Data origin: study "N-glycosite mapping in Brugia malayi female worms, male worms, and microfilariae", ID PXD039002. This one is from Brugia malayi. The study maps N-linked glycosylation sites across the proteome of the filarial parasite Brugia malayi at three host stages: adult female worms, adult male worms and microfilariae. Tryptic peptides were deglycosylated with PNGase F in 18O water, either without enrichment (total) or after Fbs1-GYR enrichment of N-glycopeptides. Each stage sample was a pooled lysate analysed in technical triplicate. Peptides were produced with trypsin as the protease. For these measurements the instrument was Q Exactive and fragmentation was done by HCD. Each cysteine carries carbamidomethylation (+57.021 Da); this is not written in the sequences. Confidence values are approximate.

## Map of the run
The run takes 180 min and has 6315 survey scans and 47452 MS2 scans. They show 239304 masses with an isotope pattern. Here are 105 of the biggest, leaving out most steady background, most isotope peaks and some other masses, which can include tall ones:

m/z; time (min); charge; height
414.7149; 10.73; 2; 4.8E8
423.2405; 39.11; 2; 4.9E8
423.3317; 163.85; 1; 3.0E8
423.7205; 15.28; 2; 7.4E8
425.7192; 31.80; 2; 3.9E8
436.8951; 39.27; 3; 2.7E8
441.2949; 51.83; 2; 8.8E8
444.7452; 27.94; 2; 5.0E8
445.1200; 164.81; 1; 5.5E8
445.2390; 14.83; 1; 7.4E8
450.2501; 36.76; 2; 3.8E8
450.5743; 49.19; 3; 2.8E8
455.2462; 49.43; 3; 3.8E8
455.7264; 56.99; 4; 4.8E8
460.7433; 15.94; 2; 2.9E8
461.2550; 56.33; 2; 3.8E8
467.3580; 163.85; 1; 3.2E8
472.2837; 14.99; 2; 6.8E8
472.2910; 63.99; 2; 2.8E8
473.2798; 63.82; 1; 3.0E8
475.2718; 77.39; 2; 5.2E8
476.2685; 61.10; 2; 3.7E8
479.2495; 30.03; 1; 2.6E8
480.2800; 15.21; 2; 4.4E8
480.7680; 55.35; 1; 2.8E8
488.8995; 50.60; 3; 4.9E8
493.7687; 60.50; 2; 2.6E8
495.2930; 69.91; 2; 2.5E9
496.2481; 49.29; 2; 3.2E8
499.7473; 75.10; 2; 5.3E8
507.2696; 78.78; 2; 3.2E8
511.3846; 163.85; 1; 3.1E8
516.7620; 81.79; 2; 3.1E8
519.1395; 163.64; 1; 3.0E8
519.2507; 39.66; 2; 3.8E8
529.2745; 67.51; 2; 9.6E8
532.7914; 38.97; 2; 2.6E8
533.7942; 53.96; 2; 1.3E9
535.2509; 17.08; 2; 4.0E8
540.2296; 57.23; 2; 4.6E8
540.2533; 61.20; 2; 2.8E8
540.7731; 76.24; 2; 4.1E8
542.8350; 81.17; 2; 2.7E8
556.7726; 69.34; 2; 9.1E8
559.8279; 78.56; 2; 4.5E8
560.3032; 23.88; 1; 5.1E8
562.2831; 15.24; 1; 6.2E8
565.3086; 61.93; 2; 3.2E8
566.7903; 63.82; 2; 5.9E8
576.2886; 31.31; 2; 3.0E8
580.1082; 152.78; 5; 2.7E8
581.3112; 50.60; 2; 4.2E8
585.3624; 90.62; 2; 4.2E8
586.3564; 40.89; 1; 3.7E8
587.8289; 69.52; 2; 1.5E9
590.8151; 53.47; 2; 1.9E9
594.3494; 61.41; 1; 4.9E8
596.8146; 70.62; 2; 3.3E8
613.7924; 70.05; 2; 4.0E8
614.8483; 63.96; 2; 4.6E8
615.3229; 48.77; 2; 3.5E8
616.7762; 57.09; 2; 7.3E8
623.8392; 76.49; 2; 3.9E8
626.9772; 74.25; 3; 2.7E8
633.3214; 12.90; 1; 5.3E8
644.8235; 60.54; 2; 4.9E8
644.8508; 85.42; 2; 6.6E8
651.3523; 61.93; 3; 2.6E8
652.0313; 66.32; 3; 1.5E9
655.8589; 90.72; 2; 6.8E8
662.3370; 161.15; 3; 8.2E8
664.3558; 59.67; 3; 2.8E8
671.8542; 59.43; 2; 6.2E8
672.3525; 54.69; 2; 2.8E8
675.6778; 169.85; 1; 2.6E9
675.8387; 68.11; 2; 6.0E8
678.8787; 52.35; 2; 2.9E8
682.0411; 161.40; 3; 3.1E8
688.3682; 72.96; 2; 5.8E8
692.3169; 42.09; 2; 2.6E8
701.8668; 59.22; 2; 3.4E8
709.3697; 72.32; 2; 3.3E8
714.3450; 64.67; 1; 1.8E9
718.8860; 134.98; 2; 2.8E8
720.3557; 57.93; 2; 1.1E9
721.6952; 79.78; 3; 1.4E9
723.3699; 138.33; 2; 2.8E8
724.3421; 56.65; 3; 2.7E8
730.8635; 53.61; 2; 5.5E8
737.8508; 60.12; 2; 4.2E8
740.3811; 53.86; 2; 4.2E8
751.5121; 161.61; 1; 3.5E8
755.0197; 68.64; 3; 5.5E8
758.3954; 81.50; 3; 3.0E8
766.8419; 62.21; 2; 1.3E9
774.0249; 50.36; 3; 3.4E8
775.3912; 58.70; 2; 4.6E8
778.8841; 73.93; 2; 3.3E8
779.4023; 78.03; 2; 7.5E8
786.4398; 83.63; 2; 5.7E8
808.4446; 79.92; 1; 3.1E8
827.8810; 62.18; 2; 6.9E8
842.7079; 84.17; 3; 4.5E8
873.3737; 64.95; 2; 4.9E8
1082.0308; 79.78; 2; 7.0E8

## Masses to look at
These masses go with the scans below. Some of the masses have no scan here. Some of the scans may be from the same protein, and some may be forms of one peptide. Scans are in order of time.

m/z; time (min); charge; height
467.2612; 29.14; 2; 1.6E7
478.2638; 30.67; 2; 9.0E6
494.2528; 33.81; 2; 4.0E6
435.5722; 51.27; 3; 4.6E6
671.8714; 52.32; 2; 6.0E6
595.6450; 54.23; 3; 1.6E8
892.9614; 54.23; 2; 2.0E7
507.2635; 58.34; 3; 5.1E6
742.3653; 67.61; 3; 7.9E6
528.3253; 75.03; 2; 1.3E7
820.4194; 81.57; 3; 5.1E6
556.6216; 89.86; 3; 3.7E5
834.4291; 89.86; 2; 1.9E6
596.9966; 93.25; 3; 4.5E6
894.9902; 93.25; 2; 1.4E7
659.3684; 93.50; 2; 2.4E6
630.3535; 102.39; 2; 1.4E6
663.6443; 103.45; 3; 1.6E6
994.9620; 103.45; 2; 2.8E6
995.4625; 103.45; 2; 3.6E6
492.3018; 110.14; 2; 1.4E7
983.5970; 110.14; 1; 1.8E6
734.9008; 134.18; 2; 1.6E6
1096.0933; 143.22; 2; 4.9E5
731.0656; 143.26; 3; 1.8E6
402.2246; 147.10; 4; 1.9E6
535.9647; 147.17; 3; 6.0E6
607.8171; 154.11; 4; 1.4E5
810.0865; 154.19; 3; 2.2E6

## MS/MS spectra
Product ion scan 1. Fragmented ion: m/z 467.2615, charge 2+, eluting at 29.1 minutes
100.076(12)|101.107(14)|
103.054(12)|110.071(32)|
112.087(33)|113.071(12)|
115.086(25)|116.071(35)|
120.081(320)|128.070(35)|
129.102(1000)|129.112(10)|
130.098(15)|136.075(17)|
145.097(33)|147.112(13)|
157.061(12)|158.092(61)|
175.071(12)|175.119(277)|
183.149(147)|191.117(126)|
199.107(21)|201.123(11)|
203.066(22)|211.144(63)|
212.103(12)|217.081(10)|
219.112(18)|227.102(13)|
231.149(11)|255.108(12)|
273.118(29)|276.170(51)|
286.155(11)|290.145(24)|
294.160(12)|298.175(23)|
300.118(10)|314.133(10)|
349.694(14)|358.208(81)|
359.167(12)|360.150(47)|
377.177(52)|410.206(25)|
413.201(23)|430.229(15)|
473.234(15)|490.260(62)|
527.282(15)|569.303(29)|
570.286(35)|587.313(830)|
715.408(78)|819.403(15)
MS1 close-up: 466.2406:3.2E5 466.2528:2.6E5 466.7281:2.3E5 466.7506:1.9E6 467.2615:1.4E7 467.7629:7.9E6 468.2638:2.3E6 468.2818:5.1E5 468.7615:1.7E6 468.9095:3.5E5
Sequence: AFKPLSDR, 0.99
Identified fragments: 101.107 imm K | 112.087 imm R-NH3 | 120.081 imm F | 129.112 imm R | 158.092 y1-NH3 | 175.071 internal-SD-CO | 175.119 y1 | 183.149 internal-PL-CO | 191.117 a2 | 201.123 internal-LS | 203.066 internal-SD | 211.144 internal-PL | 219.112 b2 | 273.118 y2-NH3 | 276.170 internal-FK | 290.145 y2 | 294.160 y5^2 | 298.175 internal-PLS | 349.694 y6-NH3^2 | 358.208 y6^2 | 359.167 y3-H2O | 360.150 y3-NH3 | 377.177 y3 | 413.201 internal-PLSD | 473.234 y4-NH3 | 490.260 y4 | 569.303 y5-H2O | 570.286 y5-NH3 | 587.313 y5 | 715.408 y6

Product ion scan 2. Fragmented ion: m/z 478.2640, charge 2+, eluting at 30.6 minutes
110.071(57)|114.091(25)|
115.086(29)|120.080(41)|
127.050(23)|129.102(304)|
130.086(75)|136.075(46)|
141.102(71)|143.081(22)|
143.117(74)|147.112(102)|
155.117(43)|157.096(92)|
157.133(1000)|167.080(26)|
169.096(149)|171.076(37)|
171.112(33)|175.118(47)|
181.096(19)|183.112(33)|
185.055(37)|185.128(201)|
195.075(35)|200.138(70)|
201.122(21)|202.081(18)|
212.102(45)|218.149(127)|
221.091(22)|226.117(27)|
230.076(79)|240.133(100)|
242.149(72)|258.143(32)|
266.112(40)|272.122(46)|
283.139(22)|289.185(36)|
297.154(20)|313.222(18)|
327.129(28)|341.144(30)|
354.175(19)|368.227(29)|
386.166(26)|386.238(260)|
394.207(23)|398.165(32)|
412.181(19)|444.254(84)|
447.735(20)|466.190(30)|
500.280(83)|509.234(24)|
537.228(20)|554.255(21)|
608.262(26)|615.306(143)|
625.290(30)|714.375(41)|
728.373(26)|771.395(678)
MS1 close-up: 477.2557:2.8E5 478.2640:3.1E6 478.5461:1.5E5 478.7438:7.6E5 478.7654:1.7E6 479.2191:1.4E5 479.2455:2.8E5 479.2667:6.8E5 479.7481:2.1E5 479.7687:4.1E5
Sequence: AIGVDNPAAK, 0.99
Identified fragments: 115.086 internal-AA-CO | 129.102 y1-H2O | 130.086 y1-NH3 | 141.102 internal-PA-CO | 143.081 internal-AA | 143.117 internal-IG-CO | 147.112 y1 | 157.096 internal-GV | 157.133 a2 | 169.096 internal-PA | 171.112 internal-IG | 185.128 b2 | 200.138 y2-H2O | 201.122 y2-NH3 | 202.081 internal-DN-CO | 212.102 internal-NP | 218.149 y2 | 230.076 internal-DN | 240.133 internal-PAA | 242.149 b3 | 272.122 internal-GVD | 283.139 internal-NPA | 289.185 y3 | 327.129 internal-DNP | 354.175 internal-NPAA | 368.227 y4-H2O | 386.166 internal-GVDN | 386.238 y4 | 398.165 internal-DNPA | 500.280 y5 | 615.306 y6 | 714.375 y7 | 771.395 y8

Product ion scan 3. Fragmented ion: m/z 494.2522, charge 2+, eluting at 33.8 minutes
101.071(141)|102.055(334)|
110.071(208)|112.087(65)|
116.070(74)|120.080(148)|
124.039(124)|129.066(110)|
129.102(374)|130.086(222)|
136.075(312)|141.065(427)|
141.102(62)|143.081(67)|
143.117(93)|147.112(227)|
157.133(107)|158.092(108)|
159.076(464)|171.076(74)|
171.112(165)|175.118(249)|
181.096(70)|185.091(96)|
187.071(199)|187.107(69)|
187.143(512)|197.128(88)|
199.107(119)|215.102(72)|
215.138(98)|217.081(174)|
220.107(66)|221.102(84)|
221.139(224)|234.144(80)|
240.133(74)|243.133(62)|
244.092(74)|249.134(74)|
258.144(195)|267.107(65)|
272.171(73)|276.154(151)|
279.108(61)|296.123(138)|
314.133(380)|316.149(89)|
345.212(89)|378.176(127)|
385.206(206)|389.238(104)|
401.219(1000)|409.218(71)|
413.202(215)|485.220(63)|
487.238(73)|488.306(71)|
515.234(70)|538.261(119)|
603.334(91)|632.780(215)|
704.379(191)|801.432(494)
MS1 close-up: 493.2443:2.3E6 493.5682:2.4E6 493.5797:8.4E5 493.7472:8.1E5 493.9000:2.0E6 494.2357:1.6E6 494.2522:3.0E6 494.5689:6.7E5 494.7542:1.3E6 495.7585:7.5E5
Sequence: GEPTDVIEK, 0.99
Identified fragments: 102.055 imm E | 129.102 y1-H2O | 130.086 y1-NH3 | 147.112 y1 | 159.076 a2 | 187.071 b2 | 258.144 y2-H2O | 276.154 y2 | 296.123 internal-PTD-H2O | 314.133 internal-PTD | 316.149 internal-TDV | 389.238 y3 | 401.219 y7^2 | 413.202 internal-PTDV | 488.306 y4 | 603.334 y5 | 704.379 y6 | 801.432 y7

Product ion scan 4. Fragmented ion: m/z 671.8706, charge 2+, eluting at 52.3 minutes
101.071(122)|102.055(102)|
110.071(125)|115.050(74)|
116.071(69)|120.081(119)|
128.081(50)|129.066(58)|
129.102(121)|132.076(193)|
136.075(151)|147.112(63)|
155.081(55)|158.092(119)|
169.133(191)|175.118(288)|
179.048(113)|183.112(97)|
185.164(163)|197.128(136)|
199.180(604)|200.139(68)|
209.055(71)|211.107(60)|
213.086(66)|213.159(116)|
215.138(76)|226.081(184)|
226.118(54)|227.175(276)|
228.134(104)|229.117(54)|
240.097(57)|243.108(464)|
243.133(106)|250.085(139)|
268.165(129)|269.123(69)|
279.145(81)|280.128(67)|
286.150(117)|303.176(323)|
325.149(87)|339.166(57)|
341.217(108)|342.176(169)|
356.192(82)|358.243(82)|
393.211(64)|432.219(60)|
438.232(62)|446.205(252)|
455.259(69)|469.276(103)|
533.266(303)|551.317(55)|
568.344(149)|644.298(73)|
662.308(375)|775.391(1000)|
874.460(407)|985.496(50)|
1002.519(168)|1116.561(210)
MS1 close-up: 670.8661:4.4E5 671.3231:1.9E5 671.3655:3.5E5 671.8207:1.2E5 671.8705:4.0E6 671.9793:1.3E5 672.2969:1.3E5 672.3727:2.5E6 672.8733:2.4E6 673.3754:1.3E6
Sequence: LLNQVIETEQR, 0.99
Identified fragments: 101.071 imm Q | 102.055 imm E | 158.092 y1-NH3 | 175.118 y1 | 185.164 internal-VI-CO | 199.180 a2 | 200.139 internal-LN-CO | 213.159 internal-VI | 215.138 internal-IE-CO | 227.175 b2 | 228.134 internal-LN | 243.108 internal-NQ | 243.133 internal-IE | 286.150 y2-NH3 | 303.176 y2 | 341.217 b3 | 342.176 internal-NQV | 356.192 internal-LNQ | 432.219 y3 | 455.259 internal-LNQV | 469.276 b4 | 533.266 y4 | 551.317 b5-NH3 | 568.344 b5 | 644.298 y5-H2O | 662.308 y5 | 775.391 y6 | 874.460 y7 | 985.496 y8-NH3 | 1002.519 y8 | 1116.561 y9

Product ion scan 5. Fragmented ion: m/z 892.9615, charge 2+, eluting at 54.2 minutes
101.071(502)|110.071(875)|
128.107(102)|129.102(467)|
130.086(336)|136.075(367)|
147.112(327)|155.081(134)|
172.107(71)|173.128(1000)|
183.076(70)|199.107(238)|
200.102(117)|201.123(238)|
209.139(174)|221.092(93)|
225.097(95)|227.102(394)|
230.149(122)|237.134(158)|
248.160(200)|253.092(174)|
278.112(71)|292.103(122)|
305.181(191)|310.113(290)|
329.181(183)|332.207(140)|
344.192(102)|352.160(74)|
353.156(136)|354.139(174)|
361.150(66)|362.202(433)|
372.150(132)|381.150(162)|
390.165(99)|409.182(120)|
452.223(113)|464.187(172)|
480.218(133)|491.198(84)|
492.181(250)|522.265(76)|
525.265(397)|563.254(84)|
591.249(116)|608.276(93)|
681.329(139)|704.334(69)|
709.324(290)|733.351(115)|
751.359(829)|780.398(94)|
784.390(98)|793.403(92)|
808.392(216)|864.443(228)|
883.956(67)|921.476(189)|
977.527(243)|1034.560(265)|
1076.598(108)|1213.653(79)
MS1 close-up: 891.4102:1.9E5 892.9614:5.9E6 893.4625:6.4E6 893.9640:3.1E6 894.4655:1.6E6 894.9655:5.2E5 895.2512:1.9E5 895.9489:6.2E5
Sequence: TVQAGDHVLLPEYGGTK, 0.99
Identified fragments: 101.071 imm Q | 110.071 imm H | 129.102 y1-H2O | 130.086 y1-NH3 | 136.075 imm Y | 147.112 y1 | 172.107 internal-QA-CO | 173.128 a2 | 199.107 internal-PE-CO | 200.102 internal-QA | 201.123 b2 | 209.139 internal-HV-CO | 221.092 internal-YG | 225.097 internal-DH-CO | 227.102 internal-PE | 230.149 y2-H2O | 237.134 internal-HV | 248.160 y2 | 253.092 internal-DH | 278.112 internal-YGG | 305.181 y3 | 310.113 internal-GDH | 329.181 b3 | 344.192 y4-H2O | 352.160 internal-DHV | 362.202 y4 | 372.150 internal-QAGD | 381.150 internal-AGDH | 390.165 internal-PEY | 409.182 internal-GDHV | 525.265 y5 | 681.329 a7 | 709.324 b7 | 733.351 y7-H2O | 751.359 y7 | 780.398 a8 | 784.390 y15-NH3^2 | 808.392 b8 | 864.443 y8 | 883.956 prec-H2O^2 | 921.476 b9 | 977.527 y9 | 1034.560 b10 | 1076.598 y10 | 1213.653 y11

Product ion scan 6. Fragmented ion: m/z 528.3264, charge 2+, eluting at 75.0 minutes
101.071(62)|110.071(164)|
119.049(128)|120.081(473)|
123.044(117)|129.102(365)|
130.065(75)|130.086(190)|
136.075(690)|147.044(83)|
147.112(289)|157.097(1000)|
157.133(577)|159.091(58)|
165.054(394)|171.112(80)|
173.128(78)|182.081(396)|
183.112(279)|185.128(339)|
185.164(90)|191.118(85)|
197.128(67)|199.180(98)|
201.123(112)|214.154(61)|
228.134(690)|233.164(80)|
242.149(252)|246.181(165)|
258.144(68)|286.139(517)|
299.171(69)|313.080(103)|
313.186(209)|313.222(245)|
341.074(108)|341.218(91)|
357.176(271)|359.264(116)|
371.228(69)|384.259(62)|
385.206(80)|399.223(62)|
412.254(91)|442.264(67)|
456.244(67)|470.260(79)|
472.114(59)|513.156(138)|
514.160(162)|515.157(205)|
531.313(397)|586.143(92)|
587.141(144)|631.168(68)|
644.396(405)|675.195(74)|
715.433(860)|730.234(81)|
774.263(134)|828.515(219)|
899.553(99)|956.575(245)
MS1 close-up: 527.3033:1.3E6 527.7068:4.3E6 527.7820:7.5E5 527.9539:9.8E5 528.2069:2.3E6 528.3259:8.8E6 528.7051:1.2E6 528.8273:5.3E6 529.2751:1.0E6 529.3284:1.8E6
Sequence: VGAIAIGDLVK, 0.99
Identified fragments: 129.102 a2 | 130.086 y1-NH3 | 147.112 y1 | 157.097 b2 | 228.134 b3 | 242.149 internal-GAI | 246.181 y2 | 286.139 internal-IGD | 313.186 internal-GAIA | 313.222 a4 | 341.218 b4 | 357.176 internal-AIGD | 359.264 y3 | 384.259 a5 | 385.206 internal-GDLV | 399.223 internal-IGDL | 412.254 b5 | 531.313 y5 | 644.396 y6 | 715.433 y7 | 828.515 y8 | 899.553 y9 | 956.575 y10

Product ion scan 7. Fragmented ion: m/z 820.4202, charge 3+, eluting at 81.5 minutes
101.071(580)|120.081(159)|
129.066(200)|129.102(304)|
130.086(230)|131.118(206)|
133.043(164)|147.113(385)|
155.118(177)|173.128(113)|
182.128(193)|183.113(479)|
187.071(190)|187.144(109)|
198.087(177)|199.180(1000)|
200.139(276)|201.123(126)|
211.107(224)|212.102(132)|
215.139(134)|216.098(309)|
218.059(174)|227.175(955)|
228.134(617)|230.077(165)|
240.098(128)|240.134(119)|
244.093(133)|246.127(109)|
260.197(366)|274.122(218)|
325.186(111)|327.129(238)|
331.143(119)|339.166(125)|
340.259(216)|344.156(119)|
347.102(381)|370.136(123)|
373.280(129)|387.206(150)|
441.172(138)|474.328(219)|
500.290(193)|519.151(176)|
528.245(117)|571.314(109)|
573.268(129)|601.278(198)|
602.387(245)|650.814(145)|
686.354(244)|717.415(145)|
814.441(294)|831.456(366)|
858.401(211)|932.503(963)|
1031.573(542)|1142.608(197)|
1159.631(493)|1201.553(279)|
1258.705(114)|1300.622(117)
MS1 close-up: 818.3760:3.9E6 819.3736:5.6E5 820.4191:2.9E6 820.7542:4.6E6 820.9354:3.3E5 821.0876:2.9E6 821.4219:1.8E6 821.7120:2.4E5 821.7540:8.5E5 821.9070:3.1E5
Sequence: ILLCGEGDSQQVQVTNDGATILK, 0.99
Identified fragments: 101.071 imm Q | 129.066 internal-GA | 129.102 y1-H2O | 130.086 y1-NH3 | 133.043 imm C(cam) | 147.113 y1 | 173.128 internal-VT-CO | 183.113 internal-VT-H2O | 187.071 internal-GE | 187.144 y3^2 | 198.087 internal-SQ-H2O | 199.180 a2 | 200.139 internal-QV-CO | 201.123 internal-VT | 215.139 internal-TI | 216.098 internal-SQ | 218.059 internal-CG | 227.175 b2 | 228.134 internal-QV | 230.077 internal-ND | 244.093 internal-GEG | 246.127 internal-LC-CO | 260.197 y2 | 274.122 internal-LC | 331.143 internal-LCG | 340.259 b3 | 344.156 internal-SQQ | 347.102 internal-CGE | 373.280 y3 | 387.206 internal-LLC | 474.328 y4 | 500.290 b4 | 571.314 y11-H2O^2 | 602.387 y6 | 686.354 b6 | 717.415 y7 | 831.456 y8 | 858.401 b8 | 932.503 y9 | 1031.573 y10 | 1142.608 y11-NH3 | 1159.631 y11 | 1201.553 b11 | 1258.705 y12 | 1300.622 b12

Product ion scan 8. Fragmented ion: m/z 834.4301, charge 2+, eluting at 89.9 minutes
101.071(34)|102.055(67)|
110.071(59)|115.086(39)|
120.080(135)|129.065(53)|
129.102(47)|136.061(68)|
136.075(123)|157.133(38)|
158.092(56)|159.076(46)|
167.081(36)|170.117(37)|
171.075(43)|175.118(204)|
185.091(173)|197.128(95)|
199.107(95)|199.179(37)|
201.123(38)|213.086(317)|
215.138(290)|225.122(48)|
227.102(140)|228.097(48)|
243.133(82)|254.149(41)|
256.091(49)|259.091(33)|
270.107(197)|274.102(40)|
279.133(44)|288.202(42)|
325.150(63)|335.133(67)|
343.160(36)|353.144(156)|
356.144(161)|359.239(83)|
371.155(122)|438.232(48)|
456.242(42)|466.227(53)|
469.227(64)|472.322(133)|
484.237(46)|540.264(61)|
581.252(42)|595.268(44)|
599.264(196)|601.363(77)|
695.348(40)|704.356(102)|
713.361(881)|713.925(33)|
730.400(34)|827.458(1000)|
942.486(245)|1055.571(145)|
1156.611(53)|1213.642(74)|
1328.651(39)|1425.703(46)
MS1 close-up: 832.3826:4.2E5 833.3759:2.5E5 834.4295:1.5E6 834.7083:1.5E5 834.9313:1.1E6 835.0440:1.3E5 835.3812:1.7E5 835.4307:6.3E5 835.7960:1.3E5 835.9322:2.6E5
Sequence: ELPDGTLDPEELAIR, 0.99
Identified fragments: 102.055 a1 | 158.092 y1-NH3 | 159.076 internal-GT | 175.118 y1 | 185.091 internal-PD-CO | 199.107 internal-PE-CO | 213.086 internal-PD | 215.138 a2 | 225.122 b2-H2O | 227.102 internal-PE | 243.133 b2 | 256.091 internal-DGT-H2O | 259.091 internal-EE | 270.107 internal-PDG | 274.102 internal-DGT | 288.202 y2 | 356.144 internal-PEE | 359.239 y3 | 371.155 internal-PDGT | 469.227 internal-PEEL | 472.322 y4 | 484.237 internal-PDGTL | 540.264 internal-PEELA | 595.268 b6-H2O | 599.264 internal-PDGTLD | 601.363 y5 | 704.356 y13-H2O^2 | 713.361 y13^2 | 730.400 y6 | 827.458 y7 | 942.486 y8 | 1055.571 y9 | 1156.611 y10 | 1213.642 y11 | 1328.651 y12 | 1425.703 y13

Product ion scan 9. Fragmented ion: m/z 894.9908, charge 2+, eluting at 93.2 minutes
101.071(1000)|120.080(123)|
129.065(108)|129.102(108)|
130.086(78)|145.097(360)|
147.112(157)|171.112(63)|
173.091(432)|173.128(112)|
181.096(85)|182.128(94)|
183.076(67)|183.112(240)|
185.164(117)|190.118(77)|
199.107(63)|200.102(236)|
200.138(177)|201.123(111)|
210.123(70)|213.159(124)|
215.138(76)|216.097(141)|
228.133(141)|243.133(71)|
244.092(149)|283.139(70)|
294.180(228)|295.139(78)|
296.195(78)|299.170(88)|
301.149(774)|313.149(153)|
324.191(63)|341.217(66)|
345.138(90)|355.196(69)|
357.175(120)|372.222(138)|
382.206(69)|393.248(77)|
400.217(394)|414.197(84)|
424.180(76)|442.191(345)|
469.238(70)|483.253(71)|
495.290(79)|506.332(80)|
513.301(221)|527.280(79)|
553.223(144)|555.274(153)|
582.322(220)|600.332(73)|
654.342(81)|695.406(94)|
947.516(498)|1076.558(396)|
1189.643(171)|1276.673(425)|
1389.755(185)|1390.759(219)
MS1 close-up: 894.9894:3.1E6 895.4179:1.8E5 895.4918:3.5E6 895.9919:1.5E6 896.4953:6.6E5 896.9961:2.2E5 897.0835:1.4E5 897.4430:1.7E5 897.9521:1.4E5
Sequence: TAQVLSIEPTNELVFK, 0.99
Identified fragments: 101.071 imm Q | 120.080 imm F | 129.102 y1-H2O | 130.086 y1-NH3 | 145.097 a2 | 147.112 y1 | 171.112 internal-PT-CO | 173.091 b2 | 173.128 internal-LS-CO | 181.096 internal-PT-H2O | 183.112 internal-LS-H2O | 185.164 internal-VL-CO | 199.107 internal-PT | 200.102 internal-AQ | 200.138 internal-QV-CO | 201.123 internal-LS | 213.159 internal-VL | 215.138 internal-IE-CO | 216.097 internal-TN | 228.133 internal-QV | 243.133 internal-IE | 244.092 internal-NE | 283.139 b3-H2O | 294.180 y2 | 295.139 internal-PTN-H2O | 299.170 internal-AQV | 301.149 b3 | 313.149 internal-PTN | 341.217 internal-QVL | 345.138 internal-TNE | 357.175 internal-NEL | 372.222 a4 | 382.206 b4-H2O | 393.248 y3 | 400.217 b4 | 442.191 internal-EPTN | 495.290 b5-H2O | 506.332 y4 | 513.301 b5 | 555.274 internal-PTNEL | 582.322 b6-H2O | 600.332 b6 | 654.342 internal-PTNELV | 695.406 b7-H2O | 947.516 y8 | 1076.558 y9 | 1189.643 y10 | 1276.673 y11 | 1389.755 y12 | 1390.759 y12+i

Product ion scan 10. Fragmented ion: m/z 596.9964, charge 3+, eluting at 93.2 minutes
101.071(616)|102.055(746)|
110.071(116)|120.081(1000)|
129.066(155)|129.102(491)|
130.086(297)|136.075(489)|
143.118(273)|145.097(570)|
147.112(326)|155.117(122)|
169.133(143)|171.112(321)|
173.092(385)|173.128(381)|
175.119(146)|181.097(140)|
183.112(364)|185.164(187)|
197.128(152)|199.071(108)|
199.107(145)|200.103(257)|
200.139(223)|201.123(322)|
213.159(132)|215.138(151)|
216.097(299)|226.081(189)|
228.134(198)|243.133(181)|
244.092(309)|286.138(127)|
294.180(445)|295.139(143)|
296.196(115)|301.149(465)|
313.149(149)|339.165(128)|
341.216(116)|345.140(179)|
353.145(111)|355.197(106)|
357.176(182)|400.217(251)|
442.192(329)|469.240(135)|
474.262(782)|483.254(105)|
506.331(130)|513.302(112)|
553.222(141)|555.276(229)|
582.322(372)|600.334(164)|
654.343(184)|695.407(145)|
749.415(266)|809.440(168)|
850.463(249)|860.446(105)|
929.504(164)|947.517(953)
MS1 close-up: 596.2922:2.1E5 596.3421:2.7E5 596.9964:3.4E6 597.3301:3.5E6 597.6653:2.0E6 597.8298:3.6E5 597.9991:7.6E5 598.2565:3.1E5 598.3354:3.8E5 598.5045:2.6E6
Same neutral mass as scan 9, in a different charge state and at about the same time. Recurring here: that scan's b3, b4, b5, b6, y1, y2, y4 and y8.
Sequence: TAQVLSIEPTNELVFK, 0.99
Identified fragments: 101.071 imm Q | 102.055 imm E | 120.081 imm F | 129.102 y1-H2O | 130.086 y1-NH3 | 145.097 a2 | 147.112 y1 | 171.112 internal-PT-CO | 173.092 b2 | 173.128 internal-LS-CO | 181.097 internal-PT-H2O | 183.112 internal-LS-H2O | 185.164 internal-VL-CO | 197.128 y3^2 | 199.107 internal-PT | 200.103 internal-AQ | 200.139 internal-QV-CO | 201.123 internal-LS | 213.159 internal-VL | 215.138 internal-IE-CO | 216.097 internal-TN | 226.081 internal-NE-H2O | 228.134 internal-QV | 243.133 internal-IE | 244.092 internal-NE | 294.180 y2 | 295.139 internal-PTN-H2O | 301.149 b3 | 313.149 internal-PTN | 339.165 internal-NEL-H2O | 341.216 internal-QVL | 345.140 internal-TNE | 357.176 internal-NEL | 400.217 b4 | 442.192 internal-EPTN | 474.262 y8^2 | 506.331 y4 | 513.302 b5 | 555.276 internal-PTNEL | 582.322 b6-H2O | 600.334 b6 | 654.343 internal-PTNELV | 695.407 b7-H2O | 749.415 y6 | 850.463 y7 | 929.504 y8-H2O | 947.517 y8

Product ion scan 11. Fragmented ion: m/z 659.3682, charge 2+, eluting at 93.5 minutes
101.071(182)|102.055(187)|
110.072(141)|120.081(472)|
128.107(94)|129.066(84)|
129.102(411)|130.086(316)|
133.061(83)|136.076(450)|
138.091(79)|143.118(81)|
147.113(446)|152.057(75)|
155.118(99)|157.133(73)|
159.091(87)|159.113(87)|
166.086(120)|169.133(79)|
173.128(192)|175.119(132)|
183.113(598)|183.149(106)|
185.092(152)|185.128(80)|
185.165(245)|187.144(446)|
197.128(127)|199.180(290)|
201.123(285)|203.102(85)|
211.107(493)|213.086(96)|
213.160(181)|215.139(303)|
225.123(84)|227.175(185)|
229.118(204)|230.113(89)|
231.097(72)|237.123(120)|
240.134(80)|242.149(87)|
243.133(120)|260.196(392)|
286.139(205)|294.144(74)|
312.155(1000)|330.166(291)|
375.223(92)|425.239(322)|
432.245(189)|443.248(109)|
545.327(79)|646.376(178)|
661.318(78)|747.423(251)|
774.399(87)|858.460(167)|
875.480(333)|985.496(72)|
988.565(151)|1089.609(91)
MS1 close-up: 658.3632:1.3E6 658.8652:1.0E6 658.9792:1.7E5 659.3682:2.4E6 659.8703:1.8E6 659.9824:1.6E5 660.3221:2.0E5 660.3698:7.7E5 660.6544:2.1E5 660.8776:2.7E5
Sequence: (ac)-SVTLQTTLGDIK, 0.99
Identified fragments: 101.071 imm Q | 102.055 a1 | 129.102 y1-H2O | 130.086 y1-NH3 | 147.113 y1 | 185.092 internal-TT-H2O | 187.144 internal-TL-CO | 197.128 internal-TL-H2O | 201.123 a2 | 203.102 internal-TT | 211.107 b2-H2O | 215.139 internal-TL | 229.118 b2 | 230.113 internal-QT | 242.149 internal-LQ | 260.196 y2 | 286.139 internal-LGD | 312.155 b3-H2O | 330.166 b3 | 375.223 y3 | 425.239 b4-H2O | 432.245 y4 | 443.248 b4 | 545.327 y5 | 646.376 y6 | 747.423 y7 | 858.460 y8-NH3 | 875.480 y8 | 988.565 y9 | 1089.609 y10

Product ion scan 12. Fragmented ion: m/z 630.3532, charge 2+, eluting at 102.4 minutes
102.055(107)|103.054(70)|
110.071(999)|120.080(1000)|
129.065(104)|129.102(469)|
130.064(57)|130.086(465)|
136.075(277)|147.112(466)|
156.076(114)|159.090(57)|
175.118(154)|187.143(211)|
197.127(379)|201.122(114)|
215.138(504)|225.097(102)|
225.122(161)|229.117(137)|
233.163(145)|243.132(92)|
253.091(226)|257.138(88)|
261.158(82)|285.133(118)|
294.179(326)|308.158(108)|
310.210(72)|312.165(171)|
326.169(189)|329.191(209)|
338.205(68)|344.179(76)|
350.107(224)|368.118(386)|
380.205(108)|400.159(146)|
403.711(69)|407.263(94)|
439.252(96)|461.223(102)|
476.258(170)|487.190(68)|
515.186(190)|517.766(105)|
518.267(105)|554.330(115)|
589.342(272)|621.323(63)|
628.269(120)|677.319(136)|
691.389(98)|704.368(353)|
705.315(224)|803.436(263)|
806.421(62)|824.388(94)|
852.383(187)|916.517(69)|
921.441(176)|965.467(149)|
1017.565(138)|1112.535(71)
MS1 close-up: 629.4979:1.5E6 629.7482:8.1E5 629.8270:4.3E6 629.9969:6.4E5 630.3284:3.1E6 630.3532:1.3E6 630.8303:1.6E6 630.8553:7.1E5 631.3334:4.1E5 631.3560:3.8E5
Sequence: EITLVDIFPGR, 0.99
Identified fragments: 102.055 a1 | 120.080 imm F | 175.118 y1 | 215.138 a2 | 225.122 b2-H2O | 243.132 b2 | 312.165 y3-NH3 | 326.169 b3-H2O | 329.191 y3 | 344.179 b3 | 439.252 b4-H2O | 476.258 y4 | 589.342 y5 | 704.368 y6 | 803.436 y7 | 916.517 y8 | 1017.565 y9

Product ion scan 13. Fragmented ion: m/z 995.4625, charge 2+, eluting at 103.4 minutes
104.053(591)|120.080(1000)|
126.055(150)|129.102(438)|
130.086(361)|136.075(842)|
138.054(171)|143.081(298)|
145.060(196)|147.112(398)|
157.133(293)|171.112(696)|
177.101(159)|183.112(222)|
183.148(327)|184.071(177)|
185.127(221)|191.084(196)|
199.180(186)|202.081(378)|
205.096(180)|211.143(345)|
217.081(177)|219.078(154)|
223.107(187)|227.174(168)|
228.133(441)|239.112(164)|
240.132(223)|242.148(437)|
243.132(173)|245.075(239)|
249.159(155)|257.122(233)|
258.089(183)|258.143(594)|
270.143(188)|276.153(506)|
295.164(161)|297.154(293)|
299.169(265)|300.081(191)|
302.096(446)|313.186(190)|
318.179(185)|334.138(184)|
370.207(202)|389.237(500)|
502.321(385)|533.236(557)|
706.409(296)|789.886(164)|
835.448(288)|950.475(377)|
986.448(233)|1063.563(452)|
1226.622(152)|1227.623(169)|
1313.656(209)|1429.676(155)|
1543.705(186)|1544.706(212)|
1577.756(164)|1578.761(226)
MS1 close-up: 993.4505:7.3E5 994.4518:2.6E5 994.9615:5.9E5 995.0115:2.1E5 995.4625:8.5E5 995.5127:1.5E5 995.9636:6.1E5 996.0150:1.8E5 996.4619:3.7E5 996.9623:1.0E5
Sequence: LGGSMDDSYLDEGFLLEK picked at isotope +1, 0.99
Identified fragments: 104.053 imm M | 120.080 imm F | 129.102 y1-H2O | 130.086 y1-NH3 | 136.075 imm Y | 145.060 internal-GS | 147.112 y1 | 171.112 b2 | 177.101 internal-GF-CO | 184.071 internal-GGS-H2O | 191.084 internal-SM-CO | 199.180 internal-LL-CO | 202.081 internal-GGS | 205.096 internal-GF | 217.081 internal-DE-CO | 219.078 internal-SM | 227.174 internal-LL | 228.133 b3 | 243.132 internal-LE | 245.075 internal-DE | 258.143 y2-H2O | 276.153 y2 | 297.154 b4-H2O | 302.096 internal-DEG | 318.179 internal-GFL | 334.138 internal-EGF | 389.237 y3 | 502.321 y4 | 706.409 y6 | 835.448 y7 | 950.475 y8 | 986.448 prec-NH3^2 | 1063.563 y9 | 1226.622 y10 | 1227.623 y10+i | 1313.656 y11 | 1543.705 y13 | 1544.706 y13+i

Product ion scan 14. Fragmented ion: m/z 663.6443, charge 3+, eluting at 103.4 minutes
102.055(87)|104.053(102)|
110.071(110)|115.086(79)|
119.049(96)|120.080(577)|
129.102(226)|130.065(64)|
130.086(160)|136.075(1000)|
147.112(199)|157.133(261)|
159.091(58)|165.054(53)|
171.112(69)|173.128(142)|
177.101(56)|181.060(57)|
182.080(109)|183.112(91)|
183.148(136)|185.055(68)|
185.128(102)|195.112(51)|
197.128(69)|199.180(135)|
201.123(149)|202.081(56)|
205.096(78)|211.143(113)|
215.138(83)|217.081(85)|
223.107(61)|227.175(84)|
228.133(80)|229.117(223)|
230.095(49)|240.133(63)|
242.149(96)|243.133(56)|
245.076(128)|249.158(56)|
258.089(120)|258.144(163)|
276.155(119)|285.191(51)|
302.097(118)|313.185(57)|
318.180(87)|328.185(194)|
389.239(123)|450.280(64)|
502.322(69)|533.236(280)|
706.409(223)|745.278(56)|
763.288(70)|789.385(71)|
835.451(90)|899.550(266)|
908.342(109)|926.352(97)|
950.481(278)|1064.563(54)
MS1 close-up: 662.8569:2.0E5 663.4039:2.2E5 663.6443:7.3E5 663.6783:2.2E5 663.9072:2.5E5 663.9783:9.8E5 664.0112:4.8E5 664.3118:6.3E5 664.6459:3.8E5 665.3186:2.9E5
Sequence: LGGSMDDSYLDEGFLLEK, 0.99
Identified fragments: 102.055 imm E | 104.053 imm M | 120.080 imm F | 129.102 y1-H2O | 130.086 y1-NH3 | 136.075 imm Y | 147.112 y1 | 171.112 b2 | 177.101 internal-GF-CO | 199.180 internal-LL-CO | 201.123 internal-LD-CO | 202.081 internal-GGS | 205.096 internal-GF | 215.138 internal-LE-CO | 217.081 internal-DE-CO | 227.175 internal-LL | 228.133 b3 | 229.117 internal-LD | 243.133 internal-LE | 245.076 internal-DE | 258.144 y2-H2O | 276.155 y2 | 302.097 internal-DEG | 318.180 internal-GFL | 389.239 y3 | 502.322 y4 | 706.409 y6 | 745.278 b8-H2O | 763.288 b8 | 835.451 y7 | 908.342 b9-H2O | 926.352 b9 | 950.481 y8

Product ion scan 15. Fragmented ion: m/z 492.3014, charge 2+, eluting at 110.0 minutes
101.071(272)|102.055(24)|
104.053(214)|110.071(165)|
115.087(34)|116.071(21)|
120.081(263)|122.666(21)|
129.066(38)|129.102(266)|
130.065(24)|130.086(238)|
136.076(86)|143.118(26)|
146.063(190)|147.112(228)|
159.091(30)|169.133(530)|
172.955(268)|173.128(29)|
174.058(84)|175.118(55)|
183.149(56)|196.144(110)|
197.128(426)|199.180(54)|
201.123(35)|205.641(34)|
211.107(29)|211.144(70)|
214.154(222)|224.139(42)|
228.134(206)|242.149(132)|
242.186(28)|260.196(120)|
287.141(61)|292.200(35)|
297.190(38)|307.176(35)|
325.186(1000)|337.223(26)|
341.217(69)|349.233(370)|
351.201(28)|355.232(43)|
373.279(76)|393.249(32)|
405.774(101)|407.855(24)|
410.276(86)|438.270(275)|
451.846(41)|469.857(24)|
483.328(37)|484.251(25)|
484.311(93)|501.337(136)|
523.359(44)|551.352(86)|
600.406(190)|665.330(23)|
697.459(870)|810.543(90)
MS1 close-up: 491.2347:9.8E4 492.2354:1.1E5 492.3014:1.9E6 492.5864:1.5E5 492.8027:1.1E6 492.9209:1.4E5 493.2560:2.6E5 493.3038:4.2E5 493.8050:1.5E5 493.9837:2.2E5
Sequence: (ac)-MLPVQILK, 0.99
Identified fragments: 101.071 imm Q | 104.053 imm M | 129.102 y1-H2O | 130.086 y1-NH3 | 146.063 a1 | 147.112 y1 | 174.058 b1 | 242.186 y2-H2O | 260.196 y2 | 287.141 b2 | 325.186 internal-PVQ | 341.217 internal-VQI | 349.233 y6^2 | 355.232 internal-QIL | 373.279 y3 | 405.774 y7^2 | 438.270 internal-LPVQ | 483.328 y4-H2O | 484.311 y4-NH3 | 501.337 y4 | 551.352 internal-PVQIL | 600.406 y5 | 697.459 y6 | 810.543 y7

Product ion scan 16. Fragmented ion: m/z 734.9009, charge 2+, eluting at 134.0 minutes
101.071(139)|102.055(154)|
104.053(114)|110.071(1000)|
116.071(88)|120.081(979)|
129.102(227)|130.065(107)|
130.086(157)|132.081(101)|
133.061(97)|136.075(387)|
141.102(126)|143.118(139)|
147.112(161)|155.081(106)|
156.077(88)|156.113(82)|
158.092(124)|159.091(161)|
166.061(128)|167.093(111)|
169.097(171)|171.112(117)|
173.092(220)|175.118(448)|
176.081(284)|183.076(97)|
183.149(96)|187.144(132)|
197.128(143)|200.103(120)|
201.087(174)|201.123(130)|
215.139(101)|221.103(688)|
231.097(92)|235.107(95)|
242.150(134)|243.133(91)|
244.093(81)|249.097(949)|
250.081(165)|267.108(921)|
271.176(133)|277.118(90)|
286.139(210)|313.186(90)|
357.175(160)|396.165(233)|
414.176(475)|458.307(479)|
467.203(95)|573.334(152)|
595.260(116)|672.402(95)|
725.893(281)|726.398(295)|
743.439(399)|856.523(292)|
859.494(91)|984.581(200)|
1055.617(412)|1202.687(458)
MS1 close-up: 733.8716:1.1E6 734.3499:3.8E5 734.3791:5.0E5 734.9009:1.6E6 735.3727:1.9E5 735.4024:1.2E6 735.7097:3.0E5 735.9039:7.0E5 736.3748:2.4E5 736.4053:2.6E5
Sequence: EHFAQLAVDAVLR, 0.99
Identified fragments: 101.071 imm Q | 102.055 a1 | 110.071 imm H | 120.081 imm F | 143.118 internal-AV-CO | 158.092 y1-NH3 | 171.112 internal-AV | 175.118 y1 | 200.103 internal-AQ | 242.150 internal-QL | 249.097 b2-H2O | 267.108 b2 | 271.176 y2-NH3 | 286.139 internal-AVD | 313.186 internal-AQL | 357.175 internal-AVDA | 396.165 b3-H2O | 414.176 b3 | 458.307 y4 | 467.203 b4-H2O | 573.334 y5 | 595.260 b5-H2O | 672.402 y6 | 725.893 prec-H2O^2 | 726.398 prec-H2O^2+i | 743.439 y7 | 856.523 y8 | 984.581 y9 | 1055.617 y10 | 1202.687 y11

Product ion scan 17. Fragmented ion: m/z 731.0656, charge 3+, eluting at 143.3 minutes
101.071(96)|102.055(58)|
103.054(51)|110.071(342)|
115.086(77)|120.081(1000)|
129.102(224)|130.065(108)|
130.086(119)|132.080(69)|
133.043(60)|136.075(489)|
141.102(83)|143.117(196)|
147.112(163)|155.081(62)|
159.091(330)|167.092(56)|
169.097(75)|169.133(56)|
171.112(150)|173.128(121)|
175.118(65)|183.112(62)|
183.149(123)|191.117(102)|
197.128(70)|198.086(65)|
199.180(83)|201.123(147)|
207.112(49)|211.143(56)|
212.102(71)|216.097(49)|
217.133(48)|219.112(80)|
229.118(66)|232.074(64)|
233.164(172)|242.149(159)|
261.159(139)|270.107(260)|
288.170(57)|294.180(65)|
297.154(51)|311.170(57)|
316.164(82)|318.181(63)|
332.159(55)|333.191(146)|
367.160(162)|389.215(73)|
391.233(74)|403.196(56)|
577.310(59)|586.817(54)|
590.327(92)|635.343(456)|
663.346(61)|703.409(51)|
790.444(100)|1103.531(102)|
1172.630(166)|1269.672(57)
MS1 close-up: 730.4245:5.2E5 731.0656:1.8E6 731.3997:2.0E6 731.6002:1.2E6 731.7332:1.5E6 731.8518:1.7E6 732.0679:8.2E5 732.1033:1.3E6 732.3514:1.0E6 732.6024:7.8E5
Sequence: FLIQSVYAPPGDLSLGSIWK, 0.90
Identified fragments: 101.071 imm Q | 120.081 imm F | 129.102 y1-H2O | 130.086 y1-NH3 | 136.075 imm Y | 141.102 internal-AP-CO | 143.117 internal-LG-CO | 147.112 y1 | 155.081 internal-PG | 159.091 imm W | 169.097 internal-AP | 171.112 internal-LG | 173.128 internal-LS-CO | 183.112 internal-LS-H2O | 198.086 internal-QS-H2O | 201.123 internal-LS | 216.097 internal-QS | 229.118 internal-DL | 233.164 a2 | 242.149 internal-IQ | 261.159 b2 | 270.107 internal-PGD | 316.164 y2-NH3 | 332.159 internal-YAP | 333.191 y2 | 367.160 internal-PPGD | 586.817 y11^2 | 590.327 y5 | 635.343 y12^2 | 703.409 y6 | 790.444 y7 | 1172.630 y11 | 1269.672 y12

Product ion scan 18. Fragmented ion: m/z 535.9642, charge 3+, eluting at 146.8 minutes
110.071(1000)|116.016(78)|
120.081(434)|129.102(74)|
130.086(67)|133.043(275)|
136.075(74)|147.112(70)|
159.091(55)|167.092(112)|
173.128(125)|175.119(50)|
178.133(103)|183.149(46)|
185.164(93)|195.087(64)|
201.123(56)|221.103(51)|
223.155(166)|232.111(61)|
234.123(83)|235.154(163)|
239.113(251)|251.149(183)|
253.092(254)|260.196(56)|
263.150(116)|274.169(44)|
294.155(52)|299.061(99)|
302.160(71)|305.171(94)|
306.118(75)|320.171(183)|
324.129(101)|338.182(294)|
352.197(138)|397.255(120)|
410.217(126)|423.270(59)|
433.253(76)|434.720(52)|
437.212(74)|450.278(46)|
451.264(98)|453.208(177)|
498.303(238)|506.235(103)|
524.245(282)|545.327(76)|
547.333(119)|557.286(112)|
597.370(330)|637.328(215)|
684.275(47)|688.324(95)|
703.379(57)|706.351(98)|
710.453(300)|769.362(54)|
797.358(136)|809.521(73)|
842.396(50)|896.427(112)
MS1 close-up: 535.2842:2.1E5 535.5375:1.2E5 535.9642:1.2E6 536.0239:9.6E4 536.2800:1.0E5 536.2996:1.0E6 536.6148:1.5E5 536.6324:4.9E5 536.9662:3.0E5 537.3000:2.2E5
Sequence: SLHDALCVLVTHIK, 0.99
Identified fragments: 110.071 imm H | 129.102 y1-H2O | 130.086 y1-NH3 | 133.043 imm C(cam) | 147.112 y1 | 173.128 a2 | 201.123 b2 | 221.103 internal-TH-H2O | 223.155 internal-LH-CO | 239.113 internal-TH | 251.149 internal-LH | 253.092 internal-HD | 260.196 y2 | 320.171 b3-H2O | 324.129 internal-HDA | 338.182 b3 | 352.197 internal-THI | 397.255 y3 | 437.212 internal-LHDA | 451.264 internal-LVTH | 453.208 b4 | 498.303 y4 | 506.235 b5-H2O | 524.245 b5 | 597.370 y5 | 637.328 b6 | 703.379 y12^2 | 710.453 y6 | 769.362 a7 | 797.358 b7 | 809.521 y7 | 896.427 b8

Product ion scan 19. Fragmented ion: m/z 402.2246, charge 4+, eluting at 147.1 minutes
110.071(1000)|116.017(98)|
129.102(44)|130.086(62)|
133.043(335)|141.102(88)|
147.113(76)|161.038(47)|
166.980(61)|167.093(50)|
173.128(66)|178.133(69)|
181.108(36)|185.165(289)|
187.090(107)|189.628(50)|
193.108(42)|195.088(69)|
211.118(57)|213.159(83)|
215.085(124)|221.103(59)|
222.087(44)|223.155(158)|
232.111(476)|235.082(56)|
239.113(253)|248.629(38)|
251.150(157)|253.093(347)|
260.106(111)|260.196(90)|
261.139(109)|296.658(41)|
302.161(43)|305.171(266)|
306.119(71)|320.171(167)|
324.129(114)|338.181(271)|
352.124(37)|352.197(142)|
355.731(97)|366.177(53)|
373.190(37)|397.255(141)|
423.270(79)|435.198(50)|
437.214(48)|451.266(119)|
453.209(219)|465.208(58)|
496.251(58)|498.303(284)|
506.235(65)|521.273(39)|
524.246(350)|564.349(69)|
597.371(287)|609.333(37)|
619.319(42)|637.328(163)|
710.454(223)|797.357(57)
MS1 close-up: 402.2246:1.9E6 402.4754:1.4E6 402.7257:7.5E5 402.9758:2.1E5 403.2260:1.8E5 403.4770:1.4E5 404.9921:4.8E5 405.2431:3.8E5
The same neutral mass as scan 18, at another charge and at about the same time. The peaks in common include that scan's b6, b7, y1, y2, y3, y4, y5 and y6.
Sequence: SLHDALCVLVTHIK, 0.99
Identified fragments: 110.071 imm H | 129.102 y1-H2O | 130.086 y1-NH3 | 133.043 imm C(cam) | 147.113 y1 | 173.128 a2 | 185.165 internal-VL-CO | 211.118 internal-TH-CO | 213.159 internal-VL | 221.103 internal-TH-H2O | 223.155 internal-LH-CO | 232.111 internal-CV-CO | 239.113 internal-TH | 251.150 internal-LH | 253.093 internal-HD | 260.106 internal-CV | 260.196 y2 | 320.171 b3-H2O | 324.129 internal-HDA | 338.181 b3 | 352.197 y12^4 | 355.731 y6^2 | 366.177 internal-LHD | 373.190 internal-LCV | 397.255 y3 | 435.198 b4-H2O | 437.214 internal-LHDA | 451.266 internal-LVTH | 453.209 b4 | 496.251 b9-H2O^2 | 498.303 y4 | 506.235 b5-H2O | 524.246 b5 | 597.371 y5 | 609.333 a6 | 619.319 b6-H2O | 637.328 b6 | 710.454 y6 | 797.357 b7

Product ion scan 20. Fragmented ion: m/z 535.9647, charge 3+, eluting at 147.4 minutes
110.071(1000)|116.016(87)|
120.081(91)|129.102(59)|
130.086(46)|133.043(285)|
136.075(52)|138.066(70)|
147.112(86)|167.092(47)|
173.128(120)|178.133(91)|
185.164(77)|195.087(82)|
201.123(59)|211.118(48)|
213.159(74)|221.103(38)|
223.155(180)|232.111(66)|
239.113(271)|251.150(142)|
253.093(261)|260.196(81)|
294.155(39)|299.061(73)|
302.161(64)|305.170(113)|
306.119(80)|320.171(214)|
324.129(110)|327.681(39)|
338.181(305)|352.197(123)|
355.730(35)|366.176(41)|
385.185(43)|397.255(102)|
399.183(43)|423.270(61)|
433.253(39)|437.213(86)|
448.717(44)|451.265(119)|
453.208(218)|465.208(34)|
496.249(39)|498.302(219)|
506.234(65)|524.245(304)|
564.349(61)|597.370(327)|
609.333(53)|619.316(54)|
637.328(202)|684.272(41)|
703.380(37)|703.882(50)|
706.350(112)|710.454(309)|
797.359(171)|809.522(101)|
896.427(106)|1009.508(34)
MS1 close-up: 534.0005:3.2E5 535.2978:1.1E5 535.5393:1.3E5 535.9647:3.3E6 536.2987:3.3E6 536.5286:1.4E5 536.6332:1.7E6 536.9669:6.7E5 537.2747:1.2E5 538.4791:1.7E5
The same precursor as scan 18. Recurring here: scan 18's y1, y2, y3, y4, y5, y6, y7 and y12^2.
Sequence: SLHDALCVLVTHIK, 0.99
Identified fragments: 110.071 imm H | 129.102 y1-H2O | 130.086 y1-NH3 | 133.043 imm C(cam) | 147.112 y1 | 173.128 a2 | 185.164 internal-VL-CO | 201.123 b2 | 211.118 internal-TH-CO | 213.159 internal-VL | 221.103 internal-TH-H2O | 223.155 internal-LH-CO | 239.113 internal-TH | 251.150 internal-LH | 253.093 internal-HD | 260.196 y2 | 320.171 b3-H2O | 324.129 internal-HDA | 338.181 b3 | 352.197 internal-THI | 355.730 y6^2 | 366.176 internal-LHD | 397.255 y3 | 399.183 b7^2 | 437.213 internal-LHDA | 448.717 b8^2 | 451.265 internal-LVTH | 453.208 b4 | 496.249 b9-H2O^2 | 498.302 y4 | 506.234 b5-H2O | 524.245 b5 | 597.370 y5 | 609.333 a6 | 619.316 b6-H2O | 637.328 b6 | 703.380 y12^2 | 703.882 y12^2+i | 710.454 y6 | 797.359 b7 | 809.522 y7 | 896.427 b8 | 1009.508 b9

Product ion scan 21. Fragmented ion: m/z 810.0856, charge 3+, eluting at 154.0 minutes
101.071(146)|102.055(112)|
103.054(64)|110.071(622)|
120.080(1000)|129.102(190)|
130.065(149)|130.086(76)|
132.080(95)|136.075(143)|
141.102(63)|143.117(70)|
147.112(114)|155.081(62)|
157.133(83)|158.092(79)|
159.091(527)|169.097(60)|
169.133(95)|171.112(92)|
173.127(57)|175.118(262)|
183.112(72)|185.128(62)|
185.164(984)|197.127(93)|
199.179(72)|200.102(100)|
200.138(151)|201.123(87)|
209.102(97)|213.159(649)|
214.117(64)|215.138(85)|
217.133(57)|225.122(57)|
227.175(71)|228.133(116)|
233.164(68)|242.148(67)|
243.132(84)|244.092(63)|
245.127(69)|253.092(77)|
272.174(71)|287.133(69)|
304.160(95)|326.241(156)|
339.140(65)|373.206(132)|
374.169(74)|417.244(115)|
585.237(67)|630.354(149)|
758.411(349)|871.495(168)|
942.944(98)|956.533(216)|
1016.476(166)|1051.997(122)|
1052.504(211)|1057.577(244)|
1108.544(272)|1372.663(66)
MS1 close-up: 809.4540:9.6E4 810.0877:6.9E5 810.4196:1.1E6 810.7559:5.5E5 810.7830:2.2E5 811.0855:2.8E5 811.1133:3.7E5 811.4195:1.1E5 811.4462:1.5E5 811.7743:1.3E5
Sequence: VIIAFGGDHADFQWLQNVIER, 0.99
Identified fragments: 101.071 imm Q | 102.055 imm E | 110.071 imm H | 120.080 imm F | 157.133 internal-IA-CO | 158.092 y1-NH3 | 159.091 imm W | 175.118 y1 | 185.128 internal-IA | 185.164 a2 | 199.179 internal-II-CO | 209.102 internal-HA | 213.159 b2 | 214.117 internal-NV | 215.138 internal-IE-CO | 225.122 internal-IE-H2O | 227.175 internal-II | 242.148 internal-LQ | 243.132 internal-IE | 253.092 internal-DH | 287.133 y2-NH3 | 304.160 y2 | 326.241 b3 | 417.244 y3 | 630.354 y5 | 758.411 y6 | 871.495 y7 | 942.944 y16^2 | 1016.476 y17^2 | 1051.997 y18^2 | 1052.504 y18^2+i | 1057.577 y8 | 1108.544 y19^2

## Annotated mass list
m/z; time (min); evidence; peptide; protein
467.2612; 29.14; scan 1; AFKPLSDR; 10 kDa heat shock protein, mitochondrial (A0A1I9GCQ5)
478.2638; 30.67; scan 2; AIGVDNPAAK; bma-cct-2
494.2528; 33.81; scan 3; GEPTDVIEK; bma-cct-2
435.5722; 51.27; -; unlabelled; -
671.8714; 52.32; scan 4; LLNQVIETEQR; Bma-pbs-7
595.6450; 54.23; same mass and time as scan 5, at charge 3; TVQAGDHVLLPEYGGTK; 10 kDa heat shock protein, mitochondrial (A0A1I9GCQ5)
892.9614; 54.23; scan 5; TVQAGDHVLLPEYGGTK; 10 kDa heat shock protein, mitochondrial (A0A1I9GCQ5)
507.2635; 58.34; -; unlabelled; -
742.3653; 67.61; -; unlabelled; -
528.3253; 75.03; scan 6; VGAIAIGDLVK; bma-cct-2
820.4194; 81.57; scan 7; ILLCGEGDSQQVQVTNDGATILK; bma-cct-2
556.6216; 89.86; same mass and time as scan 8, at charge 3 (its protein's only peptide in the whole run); ELPDGTLDPEELAIR; Transcription elongation factor (A0A1P6C6E2) (rests on one peptide)
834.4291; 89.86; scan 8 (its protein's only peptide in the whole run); ELPDGTLDPEELAIR; Transcription elongation factor (A0A1P6C6E2) (rests on one peptide)
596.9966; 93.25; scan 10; TAQVLSIEPTNELVFK; Major sperm protein (A0A4E9FNH6)
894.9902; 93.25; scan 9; TAQVLSIEPTNELVFK; Major sperm protein (A0A4E9FNH6)
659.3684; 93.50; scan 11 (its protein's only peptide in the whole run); (ac)-SVTLQTTLGDIK; Bma-cyn-10 (rests on one peptide)
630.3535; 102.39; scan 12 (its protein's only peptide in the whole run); EITLVDIFPGR; Bma-zyg-12 (rests on one peptide)
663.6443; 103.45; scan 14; LGGSMDDSYLDEGFLLEK; bma-cct-2
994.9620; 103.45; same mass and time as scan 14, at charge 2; LGGSMDDSYLDEGFLLEK; bma-cct-2
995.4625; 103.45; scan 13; LGGSMDDSYLDEGFLLEK picked at isotope +1; bma-cct-2
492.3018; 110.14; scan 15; (ac)-MLPVQILK; bma-cct-2
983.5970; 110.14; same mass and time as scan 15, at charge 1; (ac)-MLPVQILK; bma-cct-2
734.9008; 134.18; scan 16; EHFAQLAVDAVLR; bma-cct-2
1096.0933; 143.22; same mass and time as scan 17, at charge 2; FLIQSVYAPPGDLSLGSIWK; Major sperm protein (A0A4E9FNH6)
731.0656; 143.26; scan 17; FLIQSVYAPPGDLSLGSIWK; Major sperm protein (A0A4E9FNH6)
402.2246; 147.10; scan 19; SLHDALCVLVTHIK; bma-cct-2
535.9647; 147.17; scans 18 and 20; SLHDALCVLVTHIK; bma-cct-2
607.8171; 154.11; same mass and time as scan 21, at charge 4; VIIAFGGDHADFQWLQNVIER; Bma-pbs-7
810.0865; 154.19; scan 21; VIIAFGGDHADFQWLQNVIER; Bma-pbs-7

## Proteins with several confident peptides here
- Scans 1 and 5: 2 peptides of 10 kDa heat shock protein, mitochondrial (Bm13879, A0A1I9GCQ5). These scans cover residues 63-70 and 119-135 of its 172 residues.
- Scans 2, 3, 6, 7, 13, 14, 15, 16, 18, 19 and 20: 8 peptides of T-complex protein 1 subunit beta (bma-cct-2, A0A0K0IYP3). These scans cover residues 1-8, 25-35, 46-78, 171-183, 199-216, 383-396 and 477-485 of its 529 residues.
- Scans 4 and 21: 2 peptides of Proteasome subunit beta (Bma-pbs-7, A0A1U7F2K5). These scans cover residues 63-83 and 163-173 of its 238 residues.
- Scans 9, 10 and 17: 2 peptides of Major sperm protein (Bm3796, A0A4E9FNH6). These scans cover residues 4-19 and 91-110 of its 232 residues.